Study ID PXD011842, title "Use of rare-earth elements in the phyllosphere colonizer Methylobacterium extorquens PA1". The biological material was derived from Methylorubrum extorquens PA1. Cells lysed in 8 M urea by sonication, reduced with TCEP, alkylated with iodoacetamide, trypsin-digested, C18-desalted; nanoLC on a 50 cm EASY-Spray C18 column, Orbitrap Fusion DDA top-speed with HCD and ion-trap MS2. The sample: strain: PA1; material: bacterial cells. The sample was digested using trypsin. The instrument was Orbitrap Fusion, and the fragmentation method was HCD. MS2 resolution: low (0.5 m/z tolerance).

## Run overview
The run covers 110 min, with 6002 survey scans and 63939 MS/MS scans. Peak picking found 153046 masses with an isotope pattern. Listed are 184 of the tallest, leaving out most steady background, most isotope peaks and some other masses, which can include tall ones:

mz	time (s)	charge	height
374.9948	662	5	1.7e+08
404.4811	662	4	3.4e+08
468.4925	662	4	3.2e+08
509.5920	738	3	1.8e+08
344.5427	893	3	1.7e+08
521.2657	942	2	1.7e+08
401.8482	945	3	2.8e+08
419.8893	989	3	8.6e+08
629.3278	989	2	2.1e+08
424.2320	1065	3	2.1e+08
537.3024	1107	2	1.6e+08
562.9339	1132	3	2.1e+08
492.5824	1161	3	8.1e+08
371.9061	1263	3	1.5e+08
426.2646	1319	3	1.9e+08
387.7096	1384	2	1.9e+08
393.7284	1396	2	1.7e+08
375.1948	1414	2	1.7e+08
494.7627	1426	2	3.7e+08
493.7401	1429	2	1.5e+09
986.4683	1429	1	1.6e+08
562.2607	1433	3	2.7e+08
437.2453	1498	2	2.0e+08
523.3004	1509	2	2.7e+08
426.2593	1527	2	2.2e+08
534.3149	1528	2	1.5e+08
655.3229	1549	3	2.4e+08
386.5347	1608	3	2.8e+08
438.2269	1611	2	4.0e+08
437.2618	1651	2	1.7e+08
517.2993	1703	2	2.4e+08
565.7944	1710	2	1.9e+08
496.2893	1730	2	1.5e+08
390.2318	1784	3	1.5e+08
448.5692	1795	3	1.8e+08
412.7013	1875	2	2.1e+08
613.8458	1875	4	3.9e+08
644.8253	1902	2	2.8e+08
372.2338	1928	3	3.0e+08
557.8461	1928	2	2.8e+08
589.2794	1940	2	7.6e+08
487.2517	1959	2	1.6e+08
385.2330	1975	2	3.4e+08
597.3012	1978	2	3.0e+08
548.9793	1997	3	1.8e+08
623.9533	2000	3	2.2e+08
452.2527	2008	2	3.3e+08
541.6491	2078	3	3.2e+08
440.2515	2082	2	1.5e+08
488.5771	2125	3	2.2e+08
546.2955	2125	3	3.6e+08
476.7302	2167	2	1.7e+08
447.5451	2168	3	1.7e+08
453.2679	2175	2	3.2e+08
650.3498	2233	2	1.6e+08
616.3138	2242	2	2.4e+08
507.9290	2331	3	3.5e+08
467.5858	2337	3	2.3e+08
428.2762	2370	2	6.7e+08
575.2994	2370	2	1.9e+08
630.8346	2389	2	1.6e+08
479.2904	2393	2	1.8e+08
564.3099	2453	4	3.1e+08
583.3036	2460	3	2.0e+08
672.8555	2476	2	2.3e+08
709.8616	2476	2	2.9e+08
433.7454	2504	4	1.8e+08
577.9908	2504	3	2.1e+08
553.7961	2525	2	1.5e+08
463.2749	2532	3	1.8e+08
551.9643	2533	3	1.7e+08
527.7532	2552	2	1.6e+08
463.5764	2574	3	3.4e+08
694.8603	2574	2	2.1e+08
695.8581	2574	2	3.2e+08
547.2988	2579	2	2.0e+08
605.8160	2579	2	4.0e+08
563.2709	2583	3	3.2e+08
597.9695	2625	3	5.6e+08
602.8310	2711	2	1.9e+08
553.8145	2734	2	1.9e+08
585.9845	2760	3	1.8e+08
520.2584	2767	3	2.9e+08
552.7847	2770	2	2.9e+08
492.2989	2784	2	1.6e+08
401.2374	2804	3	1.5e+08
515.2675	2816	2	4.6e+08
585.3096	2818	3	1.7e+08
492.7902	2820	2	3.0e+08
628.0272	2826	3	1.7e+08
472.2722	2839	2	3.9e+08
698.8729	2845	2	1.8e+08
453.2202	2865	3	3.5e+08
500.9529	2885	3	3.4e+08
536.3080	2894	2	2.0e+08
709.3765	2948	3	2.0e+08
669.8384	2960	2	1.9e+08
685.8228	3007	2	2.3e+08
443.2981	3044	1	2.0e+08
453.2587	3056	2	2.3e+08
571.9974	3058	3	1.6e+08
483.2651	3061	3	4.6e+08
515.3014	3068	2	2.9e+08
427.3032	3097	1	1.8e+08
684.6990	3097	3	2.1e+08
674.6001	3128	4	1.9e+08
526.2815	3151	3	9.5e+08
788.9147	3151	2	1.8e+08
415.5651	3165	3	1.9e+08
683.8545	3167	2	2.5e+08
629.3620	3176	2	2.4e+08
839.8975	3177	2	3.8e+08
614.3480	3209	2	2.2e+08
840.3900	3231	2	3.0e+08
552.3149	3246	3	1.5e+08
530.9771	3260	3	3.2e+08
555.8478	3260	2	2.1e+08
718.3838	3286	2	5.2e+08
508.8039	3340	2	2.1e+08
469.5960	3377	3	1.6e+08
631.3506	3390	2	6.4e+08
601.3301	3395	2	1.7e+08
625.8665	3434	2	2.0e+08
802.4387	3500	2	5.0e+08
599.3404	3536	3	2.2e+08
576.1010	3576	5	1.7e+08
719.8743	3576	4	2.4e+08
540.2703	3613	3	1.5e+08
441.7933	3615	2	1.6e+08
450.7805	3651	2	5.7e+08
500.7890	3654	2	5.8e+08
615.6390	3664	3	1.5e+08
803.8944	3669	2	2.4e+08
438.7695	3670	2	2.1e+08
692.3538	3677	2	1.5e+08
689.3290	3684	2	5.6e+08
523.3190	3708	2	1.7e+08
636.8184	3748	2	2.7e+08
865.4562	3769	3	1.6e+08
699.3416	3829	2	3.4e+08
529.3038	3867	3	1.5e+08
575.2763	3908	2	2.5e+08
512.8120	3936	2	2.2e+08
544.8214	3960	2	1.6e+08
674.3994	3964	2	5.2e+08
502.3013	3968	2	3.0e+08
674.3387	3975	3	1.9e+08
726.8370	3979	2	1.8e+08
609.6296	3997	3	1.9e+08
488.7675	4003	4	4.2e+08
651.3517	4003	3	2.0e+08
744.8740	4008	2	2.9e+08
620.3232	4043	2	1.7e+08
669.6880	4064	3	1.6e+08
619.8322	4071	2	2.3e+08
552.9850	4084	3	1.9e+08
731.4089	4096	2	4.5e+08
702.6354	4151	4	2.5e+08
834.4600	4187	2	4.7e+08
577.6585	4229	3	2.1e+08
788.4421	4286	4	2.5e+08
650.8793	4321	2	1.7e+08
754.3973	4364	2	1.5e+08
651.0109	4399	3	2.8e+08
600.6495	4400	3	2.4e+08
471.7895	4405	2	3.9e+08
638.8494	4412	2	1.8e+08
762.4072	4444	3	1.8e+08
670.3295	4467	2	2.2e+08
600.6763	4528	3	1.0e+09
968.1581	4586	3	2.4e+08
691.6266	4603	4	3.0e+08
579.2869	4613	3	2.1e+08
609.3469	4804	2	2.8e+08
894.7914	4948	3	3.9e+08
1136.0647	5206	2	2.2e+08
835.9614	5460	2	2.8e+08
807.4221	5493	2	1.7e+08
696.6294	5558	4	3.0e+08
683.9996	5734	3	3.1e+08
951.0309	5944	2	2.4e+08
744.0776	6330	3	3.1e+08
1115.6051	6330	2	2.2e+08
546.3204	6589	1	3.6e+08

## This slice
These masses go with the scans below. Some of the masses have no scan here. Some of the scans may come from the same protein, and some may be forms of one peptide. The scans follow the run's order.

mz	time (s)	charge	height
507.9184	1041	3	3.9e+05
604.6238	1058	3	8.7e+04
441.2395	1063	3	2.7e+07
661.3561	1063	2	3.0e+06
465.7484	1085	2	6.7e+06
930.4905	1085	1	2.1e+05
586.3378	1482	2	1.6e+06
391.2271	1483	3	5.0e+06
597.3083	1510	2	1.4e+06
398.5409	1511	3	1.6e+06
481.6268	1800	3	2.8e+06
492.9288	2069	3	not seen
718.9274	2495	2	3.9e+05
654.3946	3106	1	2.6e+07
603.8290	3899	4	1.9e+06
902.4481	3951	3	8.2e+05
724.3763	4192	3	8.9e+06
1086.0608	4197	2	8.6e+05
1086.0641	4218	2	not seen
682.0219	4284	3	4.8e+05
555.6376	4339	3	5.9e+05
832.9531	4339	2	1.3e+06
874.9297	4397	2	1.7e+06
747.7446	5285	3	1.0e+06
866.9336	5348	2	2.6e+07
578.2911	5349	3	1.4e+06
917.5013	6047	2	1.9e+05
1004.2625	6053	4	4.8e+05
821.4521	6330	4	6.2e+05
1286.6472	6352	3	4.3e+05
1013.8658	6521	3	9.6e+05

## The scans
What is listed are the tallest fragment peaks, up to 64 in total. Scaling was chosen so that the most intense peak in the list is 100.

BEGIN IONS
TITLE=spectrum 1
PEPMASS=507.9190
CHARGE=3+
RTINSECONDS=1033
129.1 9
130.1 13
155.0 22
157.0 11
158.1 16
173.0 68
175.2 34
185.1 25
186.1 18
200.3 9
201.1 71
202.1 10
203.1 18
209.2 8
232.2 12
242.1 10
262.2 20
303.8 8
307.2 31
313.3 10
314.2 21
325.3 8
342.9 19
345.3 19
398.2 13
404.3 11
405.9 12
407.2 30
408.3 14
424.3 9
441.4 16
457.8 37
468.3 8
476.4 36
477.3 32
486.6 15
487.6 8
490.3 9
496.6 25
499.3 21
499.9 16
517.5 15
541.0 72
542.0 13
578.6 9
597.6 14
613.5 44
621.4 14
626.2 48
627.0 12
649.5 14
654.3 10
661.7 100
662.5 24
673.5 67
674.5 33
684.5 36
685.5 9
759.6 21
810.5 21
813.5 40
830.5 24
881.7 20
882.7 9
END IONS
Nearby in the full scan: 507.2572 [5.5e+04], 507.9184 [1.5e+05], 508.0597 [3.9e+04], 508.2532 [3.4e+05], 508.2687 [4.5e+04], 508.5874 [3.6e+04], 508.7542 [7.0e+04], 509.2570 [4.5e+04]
Suggested sequence: AEAGLAQAHPGQESR [0.99]
Protein: Glucose-6-phosphate 1-dehydrogenase (zwf, A0AAX3WJQ7, Methylorubrum extorquens)
Assigned peaks: y1 (175.2); y2 (262.2); y6 (673.5); y7 (810.5); y7²⁺ (405.9); y8 (881.7); y10²⁺ (541.0); y11²⁺ (597.6); y12²⁺ (626.2); y13²⁺ (661.7); b2 (201.1); y1-NH3 (158.1); b5-H2O (424.3); a2 (173.0); y8²⁺ or y13³⁺ (441.4); y8 13C (882.7)

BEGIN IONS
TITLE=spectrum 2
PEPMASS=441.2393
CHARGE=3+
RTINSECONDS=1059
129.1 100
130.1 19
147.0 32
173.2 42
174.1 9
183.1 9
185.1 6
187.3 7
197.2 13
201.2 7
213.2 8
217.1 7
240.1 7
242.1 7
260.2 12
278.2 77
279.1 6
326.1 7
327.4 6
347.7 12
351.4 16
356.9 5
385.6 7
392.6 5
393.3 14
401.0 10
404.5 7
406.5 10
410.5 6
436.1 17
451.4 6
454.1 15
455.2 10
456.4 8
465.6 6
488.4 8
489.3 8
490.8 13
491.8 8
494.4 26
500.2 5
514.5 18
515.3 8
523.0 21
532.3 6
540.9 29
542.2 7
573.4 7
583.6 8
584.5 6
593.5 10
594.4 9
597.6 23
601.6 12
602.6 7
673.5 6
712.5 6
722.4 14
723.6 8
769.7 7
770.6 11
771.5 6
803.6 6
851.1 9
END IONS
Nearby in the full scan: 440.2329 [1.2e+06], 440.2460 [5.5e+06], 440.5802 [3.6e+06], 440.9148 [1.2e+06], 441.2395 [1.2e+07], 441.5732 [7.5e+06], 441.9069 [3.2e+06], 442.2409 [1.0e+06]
Suggested sequence: KLTEKEVTDMK [0.99]
Protein: Ubiquinol-cytochrome c reductase iron-sulfur subunit (petA, A0A1S1PAB1, Methylorubrum extorquens)
Assigned peaks: y1 (147.0); y2 (278.2); y3 (393.3); y3²⁺ (197.2); y4 (494.4); y5 (593.5); y6 (722.4); y9²⁺ (540.9); y10²⁺ (597.6); b8²⁺ (465.6); b9²⁺ (523.0); y1-H2O (129.1); y2-H2O (260.2); y6 13C (723.6)

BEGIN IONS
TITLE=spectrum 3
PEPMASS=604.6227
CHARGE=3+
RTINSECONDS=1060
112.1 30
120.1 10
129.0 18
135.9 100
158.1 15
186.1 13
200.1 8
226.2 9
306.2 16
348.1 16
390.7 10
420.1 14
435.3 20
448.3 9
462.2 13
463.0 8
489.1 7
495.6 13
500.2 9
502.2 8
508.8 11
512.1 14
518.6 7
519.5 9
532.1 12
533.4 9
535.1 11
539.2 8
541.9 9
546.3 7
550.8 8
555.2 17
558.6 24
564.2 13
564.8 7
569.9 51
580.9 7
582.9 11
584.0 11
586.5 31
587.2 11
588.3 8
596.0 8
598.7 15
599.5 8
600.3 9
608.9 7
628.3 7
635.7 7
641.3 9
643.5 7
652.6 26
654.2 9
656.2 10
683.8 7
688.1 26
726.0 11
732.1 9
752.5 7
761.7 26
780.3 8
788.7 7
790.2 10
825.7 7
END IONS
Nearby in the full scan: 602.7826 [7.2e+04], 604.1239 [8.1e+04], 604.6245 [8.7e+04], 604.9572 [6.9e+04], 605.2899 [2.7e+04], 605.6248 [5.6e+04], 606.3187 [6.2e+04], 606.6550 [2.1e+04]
Suggested sequence: no confident match

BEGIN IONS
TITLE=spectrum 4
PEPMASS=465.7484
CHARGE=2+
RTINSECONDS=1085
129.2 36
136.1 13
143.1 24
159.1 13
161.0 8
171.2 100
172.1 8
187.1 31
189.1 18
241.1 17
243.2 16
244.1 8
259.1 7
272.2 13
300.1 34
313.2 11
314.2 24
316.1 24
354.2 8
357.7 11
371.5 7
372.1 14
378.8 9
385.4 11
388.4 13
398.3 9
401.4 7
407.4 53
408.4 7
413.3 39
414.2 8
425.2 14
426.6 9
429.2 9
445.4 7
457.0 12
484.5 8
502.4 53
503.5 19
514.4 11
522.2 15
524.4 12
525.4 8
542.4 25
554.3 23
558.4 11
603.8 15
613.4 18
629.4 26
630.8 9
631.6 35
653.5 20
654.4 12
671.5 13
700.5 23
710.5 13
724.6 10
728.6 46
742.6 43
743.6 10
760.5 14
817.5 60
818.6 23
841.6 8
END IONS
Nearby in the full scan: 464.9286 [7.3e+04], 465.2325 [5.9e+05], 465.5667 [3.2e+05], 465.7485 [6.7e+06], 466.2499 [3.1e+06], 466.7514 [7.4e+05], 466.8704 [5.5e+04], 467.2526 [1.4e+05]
Suggested sequence: IGEEGGKAVA [0.99]
Protein: Ubiquinol-cytochrome c reductase iron-sulfur subunit (petA, A0A1S1PAB1, Methylorubrum extorquens)
Assigned peaks: y2 (189.1); y4 (388.4); y5 (445.4); y6 (502.4); y7 (631.6); y8 (760.5); y9 (817.5); b2 (171.2); b3 (300.1); b4 (429.2); b7 (671.5); b8 (742.6); b9 (841.6); y4-NH3 (371.5); y7-H2O (613.4); b7-H2O (653.5); a2 (143.1); a3 (272.2); a4 (401.4); precursor-H2O²⁺ (457.0); y6 13C (503.5); b8 13C (743.6); y9 13C (818.6)

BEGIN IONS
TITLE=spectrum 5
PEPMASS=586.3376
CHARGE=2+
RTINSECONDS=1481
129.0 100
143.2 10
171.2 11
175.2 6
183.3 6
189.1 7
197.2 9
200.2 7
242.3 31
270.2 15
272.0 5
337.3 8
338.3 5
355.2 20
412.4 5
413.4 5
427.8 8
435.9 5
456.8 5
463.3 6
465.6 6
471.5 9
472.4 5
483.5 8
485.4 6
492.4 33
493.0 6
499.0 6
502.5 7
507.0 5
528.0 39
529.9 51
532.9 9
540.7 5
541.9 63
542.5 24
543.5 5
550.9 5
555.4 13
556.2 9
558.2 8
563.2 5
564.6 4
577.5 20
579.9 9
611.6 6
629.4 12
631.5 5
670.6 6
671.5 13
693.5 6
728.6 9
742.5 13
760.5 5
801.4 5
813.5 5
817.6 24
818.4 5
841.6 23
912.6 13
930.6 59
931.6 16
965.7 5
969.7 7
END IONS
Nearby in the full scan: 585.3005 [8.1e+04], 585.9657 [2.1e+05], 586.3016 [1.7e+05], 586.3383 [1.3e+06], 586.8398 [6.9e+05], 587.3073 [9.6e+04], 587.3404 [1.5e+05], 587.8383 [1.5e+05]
Against scan 4, the neutral mass is about 241.18 Da heavier. The peaks in common include that scan's y2, y6, y7, y8 and y9. Moved by the same mass: that scan's b2 to 412.4 (b4 here), b4 to 670.6 (b6 here), b7 to 912.6 (b9 here).
Suggested sequence: IKIGEEGGKAVA [0.99]
Protein: Ubiquinol-cytochrome c reductase iron-sulfur subunit (petA, A0A1S1PAB1, Methylorubrum extorquens)
Assigned peaks: y2 (189.1); y6 (502.5); y7 (631.5); y8 (760.5); y9 (817.6); y10 (930.6); y11²⁺ (529.9); b2 (242.3); b4 (412.4); b6 (670.6); b9 (912.6); b10²⁺ (492.4); b11²⁺ (541.9); y2-H2O (171.2); y6-NH3 (485.4); y8-H2O (742.5); b3-H2O (337.3); b10-H2O (965.7); precursor-H2O²⁺ (577.5); y9 13C (818.4); y10 13C (931.6)

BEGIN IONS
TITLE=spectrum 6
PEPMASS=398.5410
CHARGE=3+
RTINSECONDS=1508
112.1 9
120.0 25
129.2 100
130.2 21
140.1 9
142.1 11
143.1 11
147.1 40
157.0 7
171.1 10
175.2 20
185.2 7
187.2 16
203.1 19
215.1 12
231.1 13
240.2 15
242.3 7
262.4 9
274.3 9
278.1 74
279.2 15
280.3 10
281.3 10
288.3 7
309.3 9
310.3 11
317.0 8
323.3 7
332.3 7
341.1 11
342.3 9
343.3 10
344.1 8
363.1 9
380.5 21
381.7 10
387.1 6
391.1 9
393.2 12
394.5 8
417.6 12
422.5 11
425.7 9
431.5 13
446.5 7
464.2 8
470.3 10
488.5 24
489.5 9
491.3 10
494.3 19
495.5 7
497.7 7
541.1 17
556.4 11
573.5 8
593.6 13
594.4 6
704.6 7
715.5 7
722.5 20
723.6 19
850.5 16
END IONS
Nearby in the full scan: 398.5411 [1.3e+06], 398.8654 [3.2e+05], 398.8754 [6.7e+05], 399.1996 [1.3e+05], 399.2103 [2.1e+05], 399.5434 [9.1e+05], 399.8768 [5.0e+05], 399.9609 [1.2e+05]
Against scan 2, the neutral mass is about 128.09 Da lighter. Shared peaks include that scan's y1, y2, y3, y4, y5, y6 and y9²⁺.
Suggested sequence: LTEKEVTDMK [0.99]
Protein: Ubiquinol-cytochrome c reductase iron-sulfur subunit (petA, A0A1S1PAB1, Methylorubrum extorquens)
Assigned peaks: y1 (147.1); y2 (278.1); y3 (393.2); y4 (494.3); y5 (593.6); y6 (722.5); y7 (850.5); y7²⁺ (425.7); y9²⁺ (541.1); b2 (215.1); b3 (344.1); y1-H2O (129.2); y5-H2O²⁺ (288.3); a2 (187.2); y4 13C (495.5); y5 13C (594.4)

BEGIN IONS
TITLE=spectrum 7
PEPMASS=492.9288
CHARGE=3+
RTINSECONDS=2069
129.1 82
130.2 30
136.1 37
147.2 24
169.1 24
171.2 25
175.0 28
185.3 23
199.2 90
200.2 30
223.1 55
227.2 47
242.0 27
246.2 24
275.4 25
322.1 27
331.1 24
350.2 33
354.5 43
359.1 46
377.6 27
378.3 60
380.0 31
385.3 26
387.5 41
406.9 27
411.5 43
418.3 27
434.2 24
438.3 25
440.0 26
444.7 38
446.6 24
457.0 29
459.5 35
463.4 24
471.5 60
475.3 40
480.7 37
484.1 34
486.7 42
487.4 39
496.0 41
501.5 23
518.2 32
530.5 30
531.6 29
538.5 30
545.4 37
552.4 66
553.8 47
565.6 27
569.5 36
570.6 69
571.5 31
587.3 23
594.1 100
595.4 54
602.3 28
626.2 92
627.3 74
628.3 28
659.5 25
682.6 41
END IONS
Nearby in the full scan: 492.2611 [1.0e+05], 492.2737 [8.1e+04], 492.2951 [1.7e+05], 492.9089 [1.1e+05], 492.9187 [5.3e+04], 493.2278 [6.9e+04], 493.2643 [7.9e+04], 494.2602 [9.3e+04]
Suggested sequence: no peptide assigned

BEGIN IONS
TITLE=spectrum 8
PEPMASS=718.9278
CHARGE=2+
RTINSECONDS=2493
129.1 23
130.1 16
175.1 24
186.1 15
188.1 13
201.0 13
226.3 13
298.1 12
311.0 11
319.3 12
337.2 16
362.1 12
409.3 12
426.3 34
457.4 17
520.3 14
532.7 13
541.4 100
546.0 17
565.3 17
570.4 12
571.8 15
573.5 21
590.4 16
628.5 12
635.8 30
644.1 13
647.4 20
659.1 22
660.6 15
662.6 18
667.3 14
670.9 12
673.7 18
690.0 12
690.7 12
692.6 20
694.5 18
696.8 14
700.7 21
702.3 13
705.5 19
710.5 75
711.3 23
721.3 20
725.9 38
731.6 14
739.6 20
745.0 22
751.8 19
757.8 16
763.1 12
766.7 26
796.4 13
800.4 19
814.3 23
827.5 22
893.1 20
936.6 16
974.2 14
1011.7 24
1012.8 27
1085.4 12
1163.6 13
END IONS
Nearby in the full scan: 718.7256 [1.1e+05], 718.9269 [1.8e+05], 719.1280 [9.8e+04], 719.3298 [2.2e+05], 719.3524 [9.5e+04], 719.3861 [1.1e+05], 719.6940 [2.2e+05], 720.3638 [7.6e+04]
Suggested sequence: unassigned

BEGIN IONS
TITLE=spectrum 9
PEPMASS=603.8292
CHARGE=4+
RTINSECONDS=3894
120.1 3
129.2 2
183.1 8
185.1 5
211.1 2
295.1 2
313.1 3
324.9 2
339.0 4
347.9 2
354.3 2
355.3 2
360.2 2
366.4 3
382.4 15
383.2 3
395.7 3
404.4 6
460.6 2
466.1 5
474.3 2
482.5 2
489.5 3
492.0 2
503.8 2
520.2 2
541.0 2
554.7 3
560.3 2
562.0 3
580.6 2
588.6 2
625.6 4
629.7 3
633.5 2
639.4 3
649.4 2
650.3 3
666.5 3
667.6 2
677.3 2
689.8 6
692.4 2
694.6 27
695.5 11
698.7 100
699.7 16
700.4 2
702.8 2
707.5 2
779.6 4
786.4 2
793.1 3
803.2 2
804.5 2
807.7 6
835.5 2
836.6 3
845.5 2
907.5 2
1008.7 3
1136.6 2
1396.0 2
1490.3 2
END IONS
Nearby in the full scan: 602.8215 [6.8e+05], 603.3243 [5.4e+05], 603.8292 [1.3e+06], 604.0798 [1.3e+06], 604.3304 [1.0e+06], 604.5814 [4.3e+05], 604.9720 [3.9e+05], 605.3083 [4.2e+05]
Suggested sequence: RGPAPTNLPIPPYAFESDTKIK [0.90]
Protein: Ubiquinol-cytochrome c reductase iron-sulfur subunit (petA, A0A1S1PAB1, Methylorubrum extorquens)
Assigned peaks: y4 (489.5); y11²⁺ (650.3); y12 (1396.0); y12²⁺ (698.7); b4 (382.4); b6 (580.6); b7 (694.6); b7²⁺ (347.9); b8 (807.7); b8²⁺ (404.4); a8 (779.6); Imm-F (120.1); b4 13C (383.2); b7 13C (695.5)

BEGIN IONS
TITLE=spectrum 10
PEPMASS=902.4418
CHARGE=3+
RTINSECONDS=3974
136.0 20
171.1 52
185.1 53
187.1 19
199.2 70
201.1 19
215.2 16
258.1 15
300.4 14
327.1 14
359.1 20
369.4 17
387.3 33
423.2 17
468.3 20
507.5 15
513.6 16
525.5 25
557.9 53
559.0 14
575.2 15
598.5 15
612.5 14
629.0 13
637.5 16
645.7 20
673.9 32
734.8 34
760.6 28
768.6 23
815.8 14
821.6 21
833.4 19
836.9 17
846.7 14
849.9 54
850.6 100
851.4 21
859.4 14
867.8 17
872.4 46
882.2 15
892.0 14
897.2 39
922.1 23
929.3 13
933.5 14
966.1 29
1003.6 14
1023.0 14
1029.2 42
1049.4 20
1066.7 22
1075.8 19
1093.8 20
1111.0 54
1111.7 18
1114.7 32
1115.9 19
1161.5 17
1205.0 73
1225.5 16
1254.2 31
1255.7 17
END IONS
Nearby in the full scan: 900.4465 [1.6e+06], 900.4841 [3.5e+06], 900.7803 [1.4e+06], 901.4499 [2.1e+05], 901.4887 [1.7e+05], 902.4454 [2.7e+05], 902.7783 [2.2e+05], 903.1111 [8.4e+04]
Suggested sequence: no confident match

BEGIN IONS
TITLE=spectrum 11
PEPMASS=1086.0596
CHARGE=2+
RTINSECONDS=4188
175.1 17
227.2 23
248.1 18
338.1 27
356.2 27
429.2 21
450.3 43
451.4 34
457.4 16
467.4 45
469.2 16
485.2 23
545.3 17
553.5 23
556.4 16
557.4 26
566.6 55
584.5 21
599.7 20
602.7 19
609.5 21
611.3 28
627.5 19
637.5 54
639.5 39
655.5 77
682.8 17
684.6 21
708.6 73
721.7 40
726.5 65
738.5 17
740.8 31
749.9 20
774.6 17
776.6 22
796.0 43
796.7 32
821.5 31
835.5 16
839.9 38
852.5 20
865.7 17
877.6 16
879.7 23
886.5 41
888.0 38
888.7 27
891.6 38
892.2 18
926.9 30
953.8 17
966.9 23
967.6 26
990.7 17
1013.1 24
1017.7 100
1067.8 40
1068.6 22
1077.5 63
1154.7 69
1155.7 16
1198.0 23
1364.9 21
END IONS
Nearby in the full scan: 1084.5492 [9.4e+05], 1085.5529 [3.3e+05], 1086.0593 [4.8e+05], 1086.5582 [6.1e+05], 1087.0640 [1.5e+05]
Suggested sequence: RGPAPTNLPIPPYAFESDTK [0.90]
Protein: Ubiquinol-cytochrome c reductase iron-sulfur subunit (petA, A0A1S1PAB1, Methylorubrum extorquens)
Assigned peaks: y2 (248.1); y4 (450.3); y6 (726.5); y10 (1154.7); y12 (1364.9); y14²⁺ (796.7); b10 (1017.7); b19²⁺ (1013.1); b9-H2O or y16-H2O²⁺ (886.5); precursor-H2O²⁺ (1077.5); y10 13C (1155.7)

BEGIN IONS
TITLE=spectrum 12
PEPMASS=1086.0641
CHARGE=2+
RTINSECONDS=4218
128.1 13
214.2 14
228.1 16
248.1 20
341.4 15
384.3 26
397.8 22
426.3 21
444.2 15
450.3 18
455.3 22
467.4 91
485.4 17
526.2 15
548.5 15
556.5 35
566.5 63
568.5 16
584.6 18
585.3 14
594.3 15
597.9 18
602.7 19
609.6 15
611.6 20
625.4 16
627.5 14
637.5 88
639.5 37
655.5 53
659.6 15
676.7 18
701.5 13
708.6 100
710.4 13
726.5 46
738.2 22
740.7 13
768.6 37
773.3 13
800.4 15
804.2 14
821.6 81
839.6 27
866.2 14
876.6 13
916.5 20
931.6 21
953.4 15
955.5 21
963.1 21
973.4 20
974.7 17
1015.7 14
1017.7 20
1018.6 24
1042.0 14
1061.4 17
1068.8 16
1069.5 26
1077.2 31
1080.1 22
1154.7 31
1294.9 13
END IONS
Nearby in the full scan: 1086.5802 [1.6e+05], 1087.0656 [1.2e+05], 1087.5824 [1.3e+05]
Same precursor as scan 11. Recurring here: that scan's b10, y2, y4, y6 and y10.
Suggested sequence: RGPAPTNLPIPPYAFESDTK [0.85]; something else [0.15]
Protein: Ubiquinol-cytochrome c reductase iron-sulfur subunit (petA, A0A1S1PAB1, Methylorubrum extorquens)
Assigned peaks: y2 (248.1); y4 (450.3); y6 (726.5); y10 (1154.7); b2 (214.2); b10 (1017.7); a9 (876.6); precursor-H2O²⁺ (1077.2)

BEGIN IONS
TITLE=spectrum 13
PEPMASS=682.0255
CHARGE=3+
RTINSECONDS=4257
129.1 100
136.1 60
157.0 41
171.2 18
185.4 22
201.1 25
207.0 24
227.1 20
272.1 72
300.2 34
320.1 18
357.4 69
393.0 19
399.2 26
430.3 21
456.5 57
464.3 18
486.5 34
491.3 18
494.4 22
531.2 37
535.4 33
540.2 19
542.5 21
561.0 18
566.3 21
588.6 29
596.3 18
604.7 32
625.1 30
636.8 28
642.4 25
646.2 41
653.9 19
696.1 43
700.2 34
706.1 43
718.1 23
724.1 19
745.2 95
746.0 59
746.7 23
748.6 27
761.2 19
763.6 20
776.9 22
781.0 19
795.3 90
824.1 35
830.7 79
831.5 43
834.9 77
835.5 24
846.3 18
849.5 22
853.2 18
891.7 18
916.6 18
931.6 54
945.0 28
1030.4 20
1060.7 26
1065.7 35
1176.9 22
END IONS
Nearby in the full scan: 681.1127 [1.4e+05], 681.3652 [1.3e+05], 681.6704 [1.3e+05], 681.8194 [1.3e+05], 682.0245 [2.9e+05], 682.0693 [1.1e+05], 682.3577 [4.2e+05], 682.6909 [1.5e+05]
Suggested sequence: GVDLAVVTNDLVTKEDAER [0.99]
Protein: Urease accessory protein UreG (ureG, A0AAX3WIP3, Methylorubrum extorquens)
Assigned peaks: y9 (1060.7); y9²⁺ (531.2); y10²⁺ (588.6); y12²⁺ (696.1); y13²⁺ (745.2); y14²⁺ (795.3); y15²⁺ (830.7); y17²⁺ (945.0); b2 (157.0); b3 (272.1); b5 (456.5); b16²⁺ (835.5); a2 (129.1)

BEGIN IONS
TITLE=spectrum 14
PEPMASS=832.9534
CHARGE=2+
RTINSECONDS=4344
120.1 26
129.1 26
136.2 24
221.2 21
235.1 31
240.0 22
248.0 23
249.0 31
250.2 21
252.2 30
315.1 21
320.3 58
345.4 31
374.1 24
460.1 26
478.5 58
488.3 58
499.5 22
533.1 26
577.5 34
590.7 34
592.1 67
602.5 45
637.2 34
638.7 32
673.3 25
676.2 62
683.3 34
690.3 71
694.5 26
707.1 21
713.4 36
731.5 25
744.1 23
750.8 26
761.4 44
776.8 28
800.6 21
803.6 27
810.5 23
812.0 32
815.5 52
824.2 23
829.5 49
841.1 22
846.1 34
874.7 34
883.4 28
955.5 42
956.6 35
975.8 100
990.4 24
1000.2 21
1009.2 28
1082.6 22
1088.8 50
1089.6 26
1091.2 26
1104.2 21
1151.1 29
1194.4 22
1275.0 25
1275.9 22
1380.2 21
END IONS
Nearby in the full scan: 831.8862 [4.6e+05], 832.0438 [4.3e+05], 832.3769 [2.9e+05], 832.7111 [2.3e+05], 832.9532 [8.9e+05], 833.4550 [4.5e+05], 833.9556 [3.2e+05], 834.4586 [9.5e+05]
Suggested sequence: VYGASVITALTAQNTR [0.99]
Protein: hydroxymethylpyrimidine kinase (thiD, A0A2N9AJC6, Methylorubrum extorquens)
Assigned peaks: y7 (803.6); y8 (874.7); y9 (975.8); y9²⁺ (488.3); y10 (1088.8); y12 (1275.0); b3 (320.3); b5 (478.5); b6 (577.5); a2 (235.1); y6 or b7 (690.3); precursor-H2O²⁺ (824.2); Imm-Y (136.2); y10 13C (1089.6)

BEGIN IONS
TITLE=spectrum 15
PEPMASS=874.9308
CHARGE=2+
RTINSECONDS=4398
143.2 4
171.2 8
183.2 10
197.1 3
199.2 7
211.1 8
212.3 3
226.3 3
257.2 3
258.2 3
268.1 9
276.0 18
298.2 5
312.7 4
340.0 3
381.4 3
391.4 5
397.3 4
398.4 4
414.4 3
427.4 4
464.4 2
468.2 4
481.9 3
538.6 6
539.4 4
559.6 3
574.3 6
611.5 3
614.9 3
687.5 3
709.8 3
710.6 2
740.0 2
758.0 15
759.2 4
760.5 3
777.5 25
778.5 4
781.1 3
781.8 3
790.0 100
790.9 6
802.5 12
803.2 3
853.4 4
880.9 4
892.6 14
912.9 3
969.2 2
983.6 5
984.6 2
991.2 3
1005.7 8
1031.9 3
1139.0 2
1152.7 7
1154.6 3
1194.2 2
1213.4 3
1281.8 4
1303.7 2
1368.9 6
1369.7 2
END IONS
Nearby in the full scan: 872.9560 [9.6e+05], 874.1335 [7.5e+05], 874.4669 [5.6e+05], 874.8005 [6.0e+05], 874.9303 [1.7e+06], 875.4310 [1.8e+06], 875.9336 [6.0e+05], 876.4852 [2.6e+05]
Suggested sequence: AVPLSEM[Oxidation]IDPAAFDTR [0.99]
Protein: Ubiquinol-cytochrome c reductase iron-sulfur subunit (petA, A0A1S1PAB1, Methylorubrum extorquens)
Assigned peaks: y2 (276.0); y3 (391.4); y4 (538.6); y7 (777.5); y8 (892.6); y9 (1005.7); y10 (1152.7); y11 (1281.8); y12 (1368.9); y14²⁺ (790.0); b2 (171.2); b3 (268.1); b4 (381.4); y7-NH3 (760.5); a2 (143.2); y7 13C (778.5); y12 13C (1369.7)

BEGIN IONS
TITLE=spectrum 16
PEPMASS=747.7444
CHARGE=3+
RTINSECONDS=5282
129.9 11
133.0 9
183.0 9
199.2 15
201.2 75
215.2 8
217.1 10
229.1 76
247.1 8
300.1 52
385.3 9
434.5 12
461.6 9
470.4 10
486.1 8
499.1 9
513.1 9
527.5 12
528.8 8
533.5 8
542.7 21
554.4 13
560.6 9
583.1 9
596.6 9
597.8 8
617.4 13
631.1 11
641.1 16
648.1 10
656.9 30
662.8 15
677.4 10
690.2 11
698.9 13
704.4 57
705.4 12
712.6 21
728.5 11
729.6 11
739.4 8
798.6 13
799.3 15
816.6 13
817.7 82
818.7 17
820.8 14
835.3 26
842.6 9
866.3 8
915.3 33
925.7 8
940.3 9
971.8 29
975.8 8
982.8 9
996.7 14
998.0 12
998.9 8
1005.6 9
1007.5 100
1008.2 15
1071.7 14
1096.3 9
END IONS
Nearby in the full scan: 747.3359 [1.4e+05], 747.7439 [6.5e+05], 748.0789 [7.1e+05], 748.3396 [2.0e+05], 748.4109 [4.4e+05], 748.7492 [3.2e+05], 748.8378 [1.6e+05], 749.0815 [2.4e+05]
Suggested sequence: VEALC[Carbamidomethyl]RPLGVDTLISEDLLK [0.99]
Protein: Adenylate/guanylate cyclase domain-containing protein (KEC54_27245, A0AAX3WGW4, Methylorubrum extorquens)
Assigned peaks: y5 (617.4); y6 (704.4); y7 (817.7); y15²⁺ (835.3); y16²⁺ (915.3); y17²⁺ (971.8); y18²⁺ (1007.5); y19²⁺ (1071.7); b2 (229.1); b3 (300.1); b6 (729.6); b9 (996.7); a2 (201.2); b8²⁺ or y4-H2O (470.4); y6 13C (705.4); y7 13C (818.7)

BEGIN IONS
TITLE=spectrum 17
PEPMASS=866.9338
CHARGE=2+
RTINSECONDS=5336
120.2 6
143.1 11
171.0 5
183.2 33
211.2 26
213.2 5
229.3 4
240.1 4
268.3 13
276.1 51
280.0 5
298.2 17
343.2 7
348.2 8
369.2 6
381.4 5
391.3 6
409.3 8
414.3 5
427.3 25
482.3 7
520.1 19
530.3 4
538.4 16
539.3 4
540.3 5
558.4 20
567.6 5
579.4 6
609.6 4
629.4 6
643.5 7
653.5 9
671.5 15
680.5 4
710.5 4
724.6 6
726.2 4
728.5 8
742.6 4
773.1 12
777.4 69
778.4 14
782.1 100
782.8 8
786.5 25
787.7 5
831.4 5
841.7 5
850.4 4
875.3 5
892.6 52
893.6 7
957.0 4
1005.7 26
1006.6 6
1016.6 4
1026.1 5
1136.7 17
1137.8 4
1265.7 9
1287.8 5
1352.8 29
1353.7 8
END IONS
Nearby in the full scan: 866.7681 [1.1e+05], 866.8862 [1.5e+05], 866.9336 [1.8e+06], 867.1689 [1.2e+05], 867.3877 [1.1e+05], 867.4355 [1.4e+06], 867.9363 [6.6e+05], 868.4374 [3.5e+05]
Relative to scan 15, the neutral mass is about 15.99 Da lighter. Shared peaks include scan 15's b3, b4, y2, y3, y4, y7, y8 and y9. Moved by the same mass, divided by the ion's charge: that scan's y10 to 1136.7, y11 to 1265.7, y12 to 1352.8, y14²⁺ to 782.1.
Suggested sequence: AVPLSEMIDPAAFDTR [0.99]
Protein: Ubiquinol-cytochrome c reductase iron-sulfur subunit (petA, A0A1S1PAB1, Methylorubrum extorquens)
Assigned peaks: y2 (276.1); y3 (391.3); y4 (538.4); y5 (609.6); y6 (680.5); y7 (777.4); y8 (892.6); y9 (1005.7); y10 (1136.7); y11 (1265.7); y12 (1352.8); y14²⁺ (782.1); b3 (268.3); b4 (381.4); b7 (728.5); b8 (841.7); y14-H2O²⁺ (773.1); b6-H2O (579.4); b7-H2O (710.5); Imm-F (120.2); y4 13C (539.3); y7 13C (778.4); y8 13C (893.6); y9 13C (1006.6); y10 13C (1137.8); y12 13C (1353.7)

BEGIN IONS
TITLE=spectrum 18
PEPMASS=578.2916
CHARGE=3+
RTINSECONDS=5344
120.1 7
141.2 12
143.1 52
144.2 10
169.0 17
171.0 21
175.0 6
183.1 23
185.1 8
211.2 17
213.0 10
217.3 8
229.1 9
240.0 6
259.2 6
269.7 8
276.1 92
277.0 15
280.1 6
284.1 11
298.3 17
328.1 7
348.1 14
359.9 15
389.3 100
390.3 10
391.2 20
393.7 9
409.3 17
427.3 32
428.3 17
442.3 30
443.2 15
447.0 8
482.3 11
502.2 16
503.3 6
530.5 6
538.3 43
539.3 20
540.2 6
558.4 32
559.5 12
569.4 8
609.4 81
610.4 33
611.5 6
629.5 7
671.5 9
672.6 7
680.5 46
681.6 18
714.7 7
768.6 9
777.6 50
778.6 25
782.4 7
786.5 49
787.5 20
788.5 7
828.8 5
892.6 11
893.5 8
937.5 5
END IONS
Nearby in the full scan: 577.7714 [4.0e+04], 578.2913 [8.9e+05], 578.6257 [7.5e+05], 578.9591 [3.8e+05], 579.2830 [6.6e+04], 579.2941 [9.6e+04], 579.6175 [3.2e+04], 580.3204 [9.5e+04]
The same neutral mass as scan 17, at another charge and at about the same time. The peaks in common include that scan's y2, y3, y4, y5, y6, y7 and y8.
Suggested sequence: AVPLSEMIDPAAFDTR [0.99]
Protein: Ubiquinol-cytochrome c reductase iron-sulfur subunit (petA, A0A1S1PAB1, Methylorubrum extorquens)
Assigned peaks: y1 (175.0); y2 (276.1); y3 (391.2); y4 (538.3); y4²⁺ (269.7); y5 (609.4); y6 (680.5); y7 (777.6); y7²⁺ (389.3); y8 (892.6); y8²⁺ (447.0); b2 (171.0); y2-NH3 (259.2); a2 (143.1); Imm-F (120.1); y4 13C (539.3); y5 13C (610.4); y6 13C (681.6); y7 13C (778.6)

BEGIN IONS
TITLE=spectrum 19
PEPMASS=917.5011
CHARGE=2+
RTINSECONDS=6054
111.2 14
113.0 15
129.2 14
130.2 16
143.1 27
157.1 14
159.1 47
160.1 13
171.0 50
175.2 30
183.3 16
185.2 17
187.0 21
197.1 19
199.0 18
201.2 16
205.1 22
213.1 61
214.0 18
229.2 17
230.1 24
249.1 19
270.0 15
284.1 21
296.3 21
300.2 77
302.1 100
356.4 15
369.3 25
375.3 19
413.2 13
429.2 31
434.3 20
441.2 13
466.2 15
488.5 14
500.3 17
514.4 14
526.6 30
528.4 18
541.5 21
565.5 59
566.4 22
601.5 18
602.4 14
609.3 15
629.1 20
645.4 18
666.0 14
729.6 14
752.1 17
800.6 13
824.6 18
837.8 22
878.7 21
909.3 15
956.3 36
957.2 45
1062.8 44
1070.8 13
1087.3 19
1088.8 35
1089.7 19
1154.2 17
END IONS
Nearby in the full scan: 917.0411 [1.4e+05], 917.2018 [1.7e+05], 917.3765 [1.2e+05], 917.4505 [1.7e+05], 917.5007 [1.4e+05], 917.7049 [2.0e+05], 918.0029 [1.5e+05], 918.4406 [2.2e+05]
Suggested sequence: LWEVSMPLLEAPPPVR [0.90]
Protein: Glucose-6-phosphate 1-dehydrogenase (zwf, A0AAX3WJQ7, Methylorubrum extorquens)
Assigned peaks: y1 (175.2); y5 (565.5); y8 (878.7); y10 (1088.8); b2 (300.2); b3 (429.2); b4 (528.4); b8 (956.3); y1-H2O (157.1); a4 (500.3); Imm-W (159.1); y5 13C (566.4); y10 13C (1089.7)

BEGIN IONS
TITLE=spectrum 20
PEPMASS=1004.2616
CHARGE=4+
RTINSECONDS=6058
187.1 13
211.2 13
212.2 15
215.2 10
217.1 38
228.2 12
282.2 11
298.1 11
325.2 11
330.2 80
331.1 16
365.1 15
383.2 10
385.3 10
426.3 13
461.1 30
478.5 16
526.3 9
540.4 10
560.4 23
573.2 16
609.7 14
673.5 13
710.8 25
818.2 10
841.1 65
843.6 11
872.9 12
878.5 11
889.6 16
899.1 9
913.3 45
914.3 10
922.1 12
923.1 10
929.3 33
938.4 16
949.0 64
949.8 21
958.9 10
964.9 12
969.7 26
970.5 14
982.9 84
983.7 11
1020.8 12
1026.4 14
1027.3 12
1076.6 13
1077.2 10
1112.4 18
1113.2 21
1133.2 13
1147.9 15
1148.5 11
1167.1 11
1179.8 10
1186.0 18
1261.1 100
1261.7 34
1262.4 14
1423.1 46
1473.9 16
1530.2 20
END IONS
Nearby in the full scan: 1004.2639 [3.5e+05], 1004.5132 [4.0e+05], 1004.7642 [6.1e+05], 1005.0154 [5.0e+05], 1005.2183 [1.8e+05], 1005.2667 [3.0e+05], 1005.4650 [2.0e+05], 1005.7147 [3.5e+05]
Suggested sequence: SELMPLATIITPNLPEAATLLDEGEAGHENEAVAQGRR [0.90]
Protein: hydroxymethylpyrimidine kinase (thiD, A0A2N9AJC6, Methylorubrum extorquens)
Assigned peaks: y17²⁺ (913.3); y18²⁺ (969.7); y19²⁺ (1026.4); y20²⁺ (1076.6); y22²⁺ (1147.9); y24²⁺ (1261.1); y24³⁺ (841.1); y25³⁺ (878.5); y27²⁺ (1423.1); y27³⁺ (949.0); y29²⁺ (1530.2); b2 (217.1); b3 (330.2); b4 (461.1); b9-H2O (938.4); b19²⁺ or y28³⁺ (982.9); y21²⁺ or y10-NH3 (1112.4)

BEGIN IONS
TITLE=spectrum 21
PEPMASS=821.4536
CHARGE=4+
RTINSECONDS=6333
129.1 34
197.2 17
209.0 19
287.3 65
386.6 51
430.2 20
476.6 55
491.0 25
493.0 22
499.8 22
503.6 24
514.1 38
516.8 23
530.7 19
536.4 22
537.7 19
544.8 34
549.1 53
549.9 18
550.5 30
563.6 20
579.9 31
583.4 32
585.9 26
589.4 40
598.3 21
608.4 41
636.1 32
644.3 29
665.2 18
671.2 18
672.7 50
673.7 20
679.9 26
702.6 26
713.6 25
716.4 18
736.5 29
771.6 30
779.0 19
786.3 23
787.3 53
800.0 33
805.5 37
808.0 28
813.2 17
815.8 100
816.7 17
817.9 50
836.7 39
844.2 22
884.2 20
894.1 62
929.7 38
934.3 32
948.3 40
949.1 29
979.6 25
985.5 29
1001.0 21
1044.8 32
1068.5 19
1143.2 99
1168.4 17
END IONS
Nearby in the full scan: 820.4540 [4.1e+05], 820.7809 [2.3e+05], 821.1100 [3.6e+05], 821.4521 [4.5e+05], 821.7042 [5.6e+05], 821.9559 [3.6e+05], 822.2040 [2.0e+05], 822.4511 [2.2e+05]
Suggested sequence: HAPGIPVVLDPVMVATSGDRLISQEAVEILR [0.99]
Protein: hydroxymethylpyrimidine kinase (thiD, A0A2N9AJC6, Methylorubrum extorquens)
Assigned peaks: y4 (530.7); y9 (1044.8); y11²⁺ (636.1); y16²⁺ (894.1); b5 (476.6); b6²⁺ (287.3); b7 (672.7); b8 (771.6); b8²⁺ (386.6); b11²⁺ (549.1); b14²⁺ (713.6); b7 13C (673.7)

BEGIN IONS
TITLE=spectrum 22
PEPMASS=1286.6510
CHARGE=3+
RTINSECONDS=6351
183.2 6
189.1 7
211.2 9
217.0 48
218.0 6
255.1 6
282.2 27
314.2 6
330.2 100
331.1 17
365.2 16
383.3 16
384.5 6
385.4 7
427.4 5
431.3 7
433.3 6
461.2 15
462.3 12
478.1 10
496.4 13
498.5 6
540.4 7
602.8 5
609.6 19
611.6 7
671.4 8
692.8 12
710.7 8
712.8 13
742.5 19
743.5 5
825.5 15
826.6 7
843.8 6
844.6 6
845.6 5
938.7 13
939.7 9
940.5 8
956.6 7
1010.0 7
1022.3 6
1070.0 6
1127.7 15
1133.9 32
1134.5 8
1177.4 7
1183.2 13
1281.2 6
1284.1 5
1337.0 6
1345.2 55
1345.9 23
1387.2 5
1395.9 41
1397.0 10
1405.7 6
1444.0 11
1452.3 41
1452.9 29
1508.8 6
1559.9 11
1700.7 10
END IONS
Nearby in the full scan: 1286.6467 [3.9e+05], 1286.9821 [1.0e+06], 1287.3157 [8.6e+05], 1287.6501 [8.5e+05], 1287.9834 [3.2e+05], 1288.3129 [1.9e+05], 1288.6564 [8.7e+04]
Relative to scan 20, this peptide measures about 156.09 Da lighter. Shared peaks include scan 20's b2, b3 and b4.
Suggested sequence: SELMPLATIITPNLPEAATLLDEGEAGHENEAVAQGR [0.90]
Protein: hydroxymethylpyrimidine kinase (thiD, A0A2N9AJC6, Methylorubrum extorquens)
Assigned peaks: y4 (431.3); y8 (844.6); y14²⁺ (712.8); y22²⁺ (1133.9); b2 (217.0); b3 (330.2); b4 (461.2); b6 (671.4); b7 (742.5); b9 (956.6); b5-H2O (540.4); b8-H2O (825.5); a2 (189.1); a4 (433.3); b7 13C (743.5); b8-H2O 13C (826.6)

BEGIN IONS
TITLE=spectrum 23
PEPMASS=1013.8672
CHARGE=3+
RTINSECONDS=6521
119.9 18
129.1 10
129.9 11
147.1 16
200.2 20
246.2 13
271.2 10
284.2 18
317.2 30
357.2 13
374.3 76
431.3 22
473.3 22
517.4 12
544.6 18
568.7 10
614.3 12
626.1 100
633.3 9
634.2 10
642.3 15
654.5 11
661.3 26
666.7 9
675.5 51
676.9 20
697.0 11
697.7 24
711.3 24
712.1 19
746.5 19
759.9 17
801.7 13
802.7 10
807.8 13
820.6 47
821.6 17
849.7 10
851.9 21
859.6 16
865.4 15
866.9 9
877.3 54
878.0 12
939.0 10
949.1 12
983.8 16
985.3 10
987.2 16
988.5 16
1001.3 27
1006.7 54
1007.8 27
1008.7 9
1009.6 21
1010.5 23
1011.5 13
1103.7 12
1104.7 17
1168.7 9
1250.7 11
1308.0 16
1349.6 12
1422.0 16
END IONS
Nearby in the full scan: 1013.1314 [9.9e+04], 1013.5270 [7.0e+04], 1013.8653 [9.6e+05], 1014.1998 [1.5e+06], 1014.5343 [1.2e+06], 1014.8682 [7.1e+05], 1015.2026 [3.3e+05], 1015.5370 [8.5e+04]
Suggested sequence: GVQAIHDVPADFVAAQIDSVFSDLAVGAVK [0.99]
Protein: hydroxymethylpyrimidine kinase (thiD, A0A2N9AJC6, Methylorubrum extorquens)
Assigned peaks: y1 (147.1); y2 (246.2); y3 (317.2); y4 (374.3); y5 (473.3); y6 (544.6); y9 (859.6); y10 (1006.7); y13 (1308.0); y13²⁺ (654.5); b8 (820.6); b11 (1103.7); b12 (1250.7); b12²⁺ (626.1); b13 (1349.6); b13²⁺ (675.5); b15²⁺ (746.5); a2 or y1-H2O (129.1); b14²⁺ or y14²⁺ (711.3); b16-H2O²⁺ or y16-H2O²⁺ (801.7); b8 13C (821.6); y10 13C (1007.8)

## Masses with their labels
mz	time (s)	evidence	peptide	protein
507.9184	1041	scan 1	AEAGLAQAHPGQESR	zwf
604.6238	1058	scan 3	unassigned	-
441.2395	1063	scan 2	KLTEKEVTDMK	petA
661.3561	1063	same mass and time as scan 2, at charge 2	KLTEKEVTDMK	petA
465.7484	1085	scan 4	IGEEGGKAVA	petA
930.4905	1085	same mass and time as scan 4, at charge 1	IGEEGGKAVA	petA
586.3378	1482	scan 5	IKIGEEGGKAVA	petA
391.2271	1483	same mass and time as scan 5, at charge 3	IKIGEEGGKAVA	petA
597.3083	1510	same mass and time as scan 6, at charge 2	LTEKEVTDMK	petA
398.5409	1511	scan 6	LTEKEVTDMK	petA
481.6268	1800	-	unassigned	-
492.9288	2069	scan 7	unassigned	-
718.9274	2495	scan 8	unassigned	-
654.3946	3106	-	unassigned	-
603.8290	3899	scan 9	RGPAPTNLPIPPYAFESDTKIK	petA
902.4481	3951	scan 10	unassigned	-
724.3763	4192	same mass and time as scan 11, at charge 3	RGPAPTNLPIPPYAFESDTK	petA
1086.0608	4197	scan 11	RGPAPTNLPIPPYAFESDTK	petA
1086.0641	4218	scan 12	RGPAPTNLPIPPYAFESDTK	petA
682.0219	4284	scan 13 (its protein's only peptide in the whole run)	GVDLAVVTNDLVTKEDAER	ureG (rests on one peptide)
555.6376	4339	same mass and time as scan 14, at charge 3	VYGASVITALTAQNTR	thiD
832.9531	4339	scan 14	VYGASVITALTAQNTR	thiD
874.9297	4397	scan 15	AVPLSEM[Oxidation]IDPAAFDTR	petA
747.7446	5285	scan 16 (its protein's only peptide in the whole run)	VEALC[Carbamidomethyl]RPLGVDTLISEDLLK	Adenylate/guanylate cyclase domain-containing protein (A0AAX3WGW4) (rests on one peptide)
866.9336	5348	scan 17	AVPLSEMIDPAAFDTR	petA
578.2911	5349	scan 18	AVPLSEMIDPAAFDTR	petA
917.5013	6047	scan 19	LWEVSMPLLEAPPPVR	zwf
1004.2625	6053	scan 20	SELMPLATIITPNLPEAATLLDEGEAGHENEAVAQGRR	thiD
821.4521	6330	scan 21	HAPGIPVVLDPVMVATSGDRLISQEAVEILR	thiD
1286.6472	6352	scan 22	SELMPLATIITPNLPEAATLLDEGEAGHENEAVAQGR	thiD
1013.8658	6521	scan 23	GVQAIHDVPADFVAAQIDSVFSDLAVGAVK	thiD

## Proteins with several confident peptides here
- Scans 1 and 19: 2 peptides of Glucose-6-phosphate 1-dehydrogenase (zwf, A0AAX3WJQ7, Methylorubrum extorquens). These scans cover residues 117-131 and 449-464 of its 500 residues.
- Scans 2, 4, 5, 6, 9, 11, 12, 15, 17 and 18: 7 peptides of Ubiquinol-cytochrome c reductase iron-sulfur subunit (petA, A0A1S1PAB1, Methylorubrum extorquens). These scans cover residues 76-102 and 151-182 of its 182 residues.
- Scans 14, 20, 21, 22 and 23: 5 peptides of hydroxymethylpyrimidine kinase (thiD, A0A2N9AJC6, Methylorubrum extorquens). These scans cover residues 31-76 and 96-164 of its 268 residues.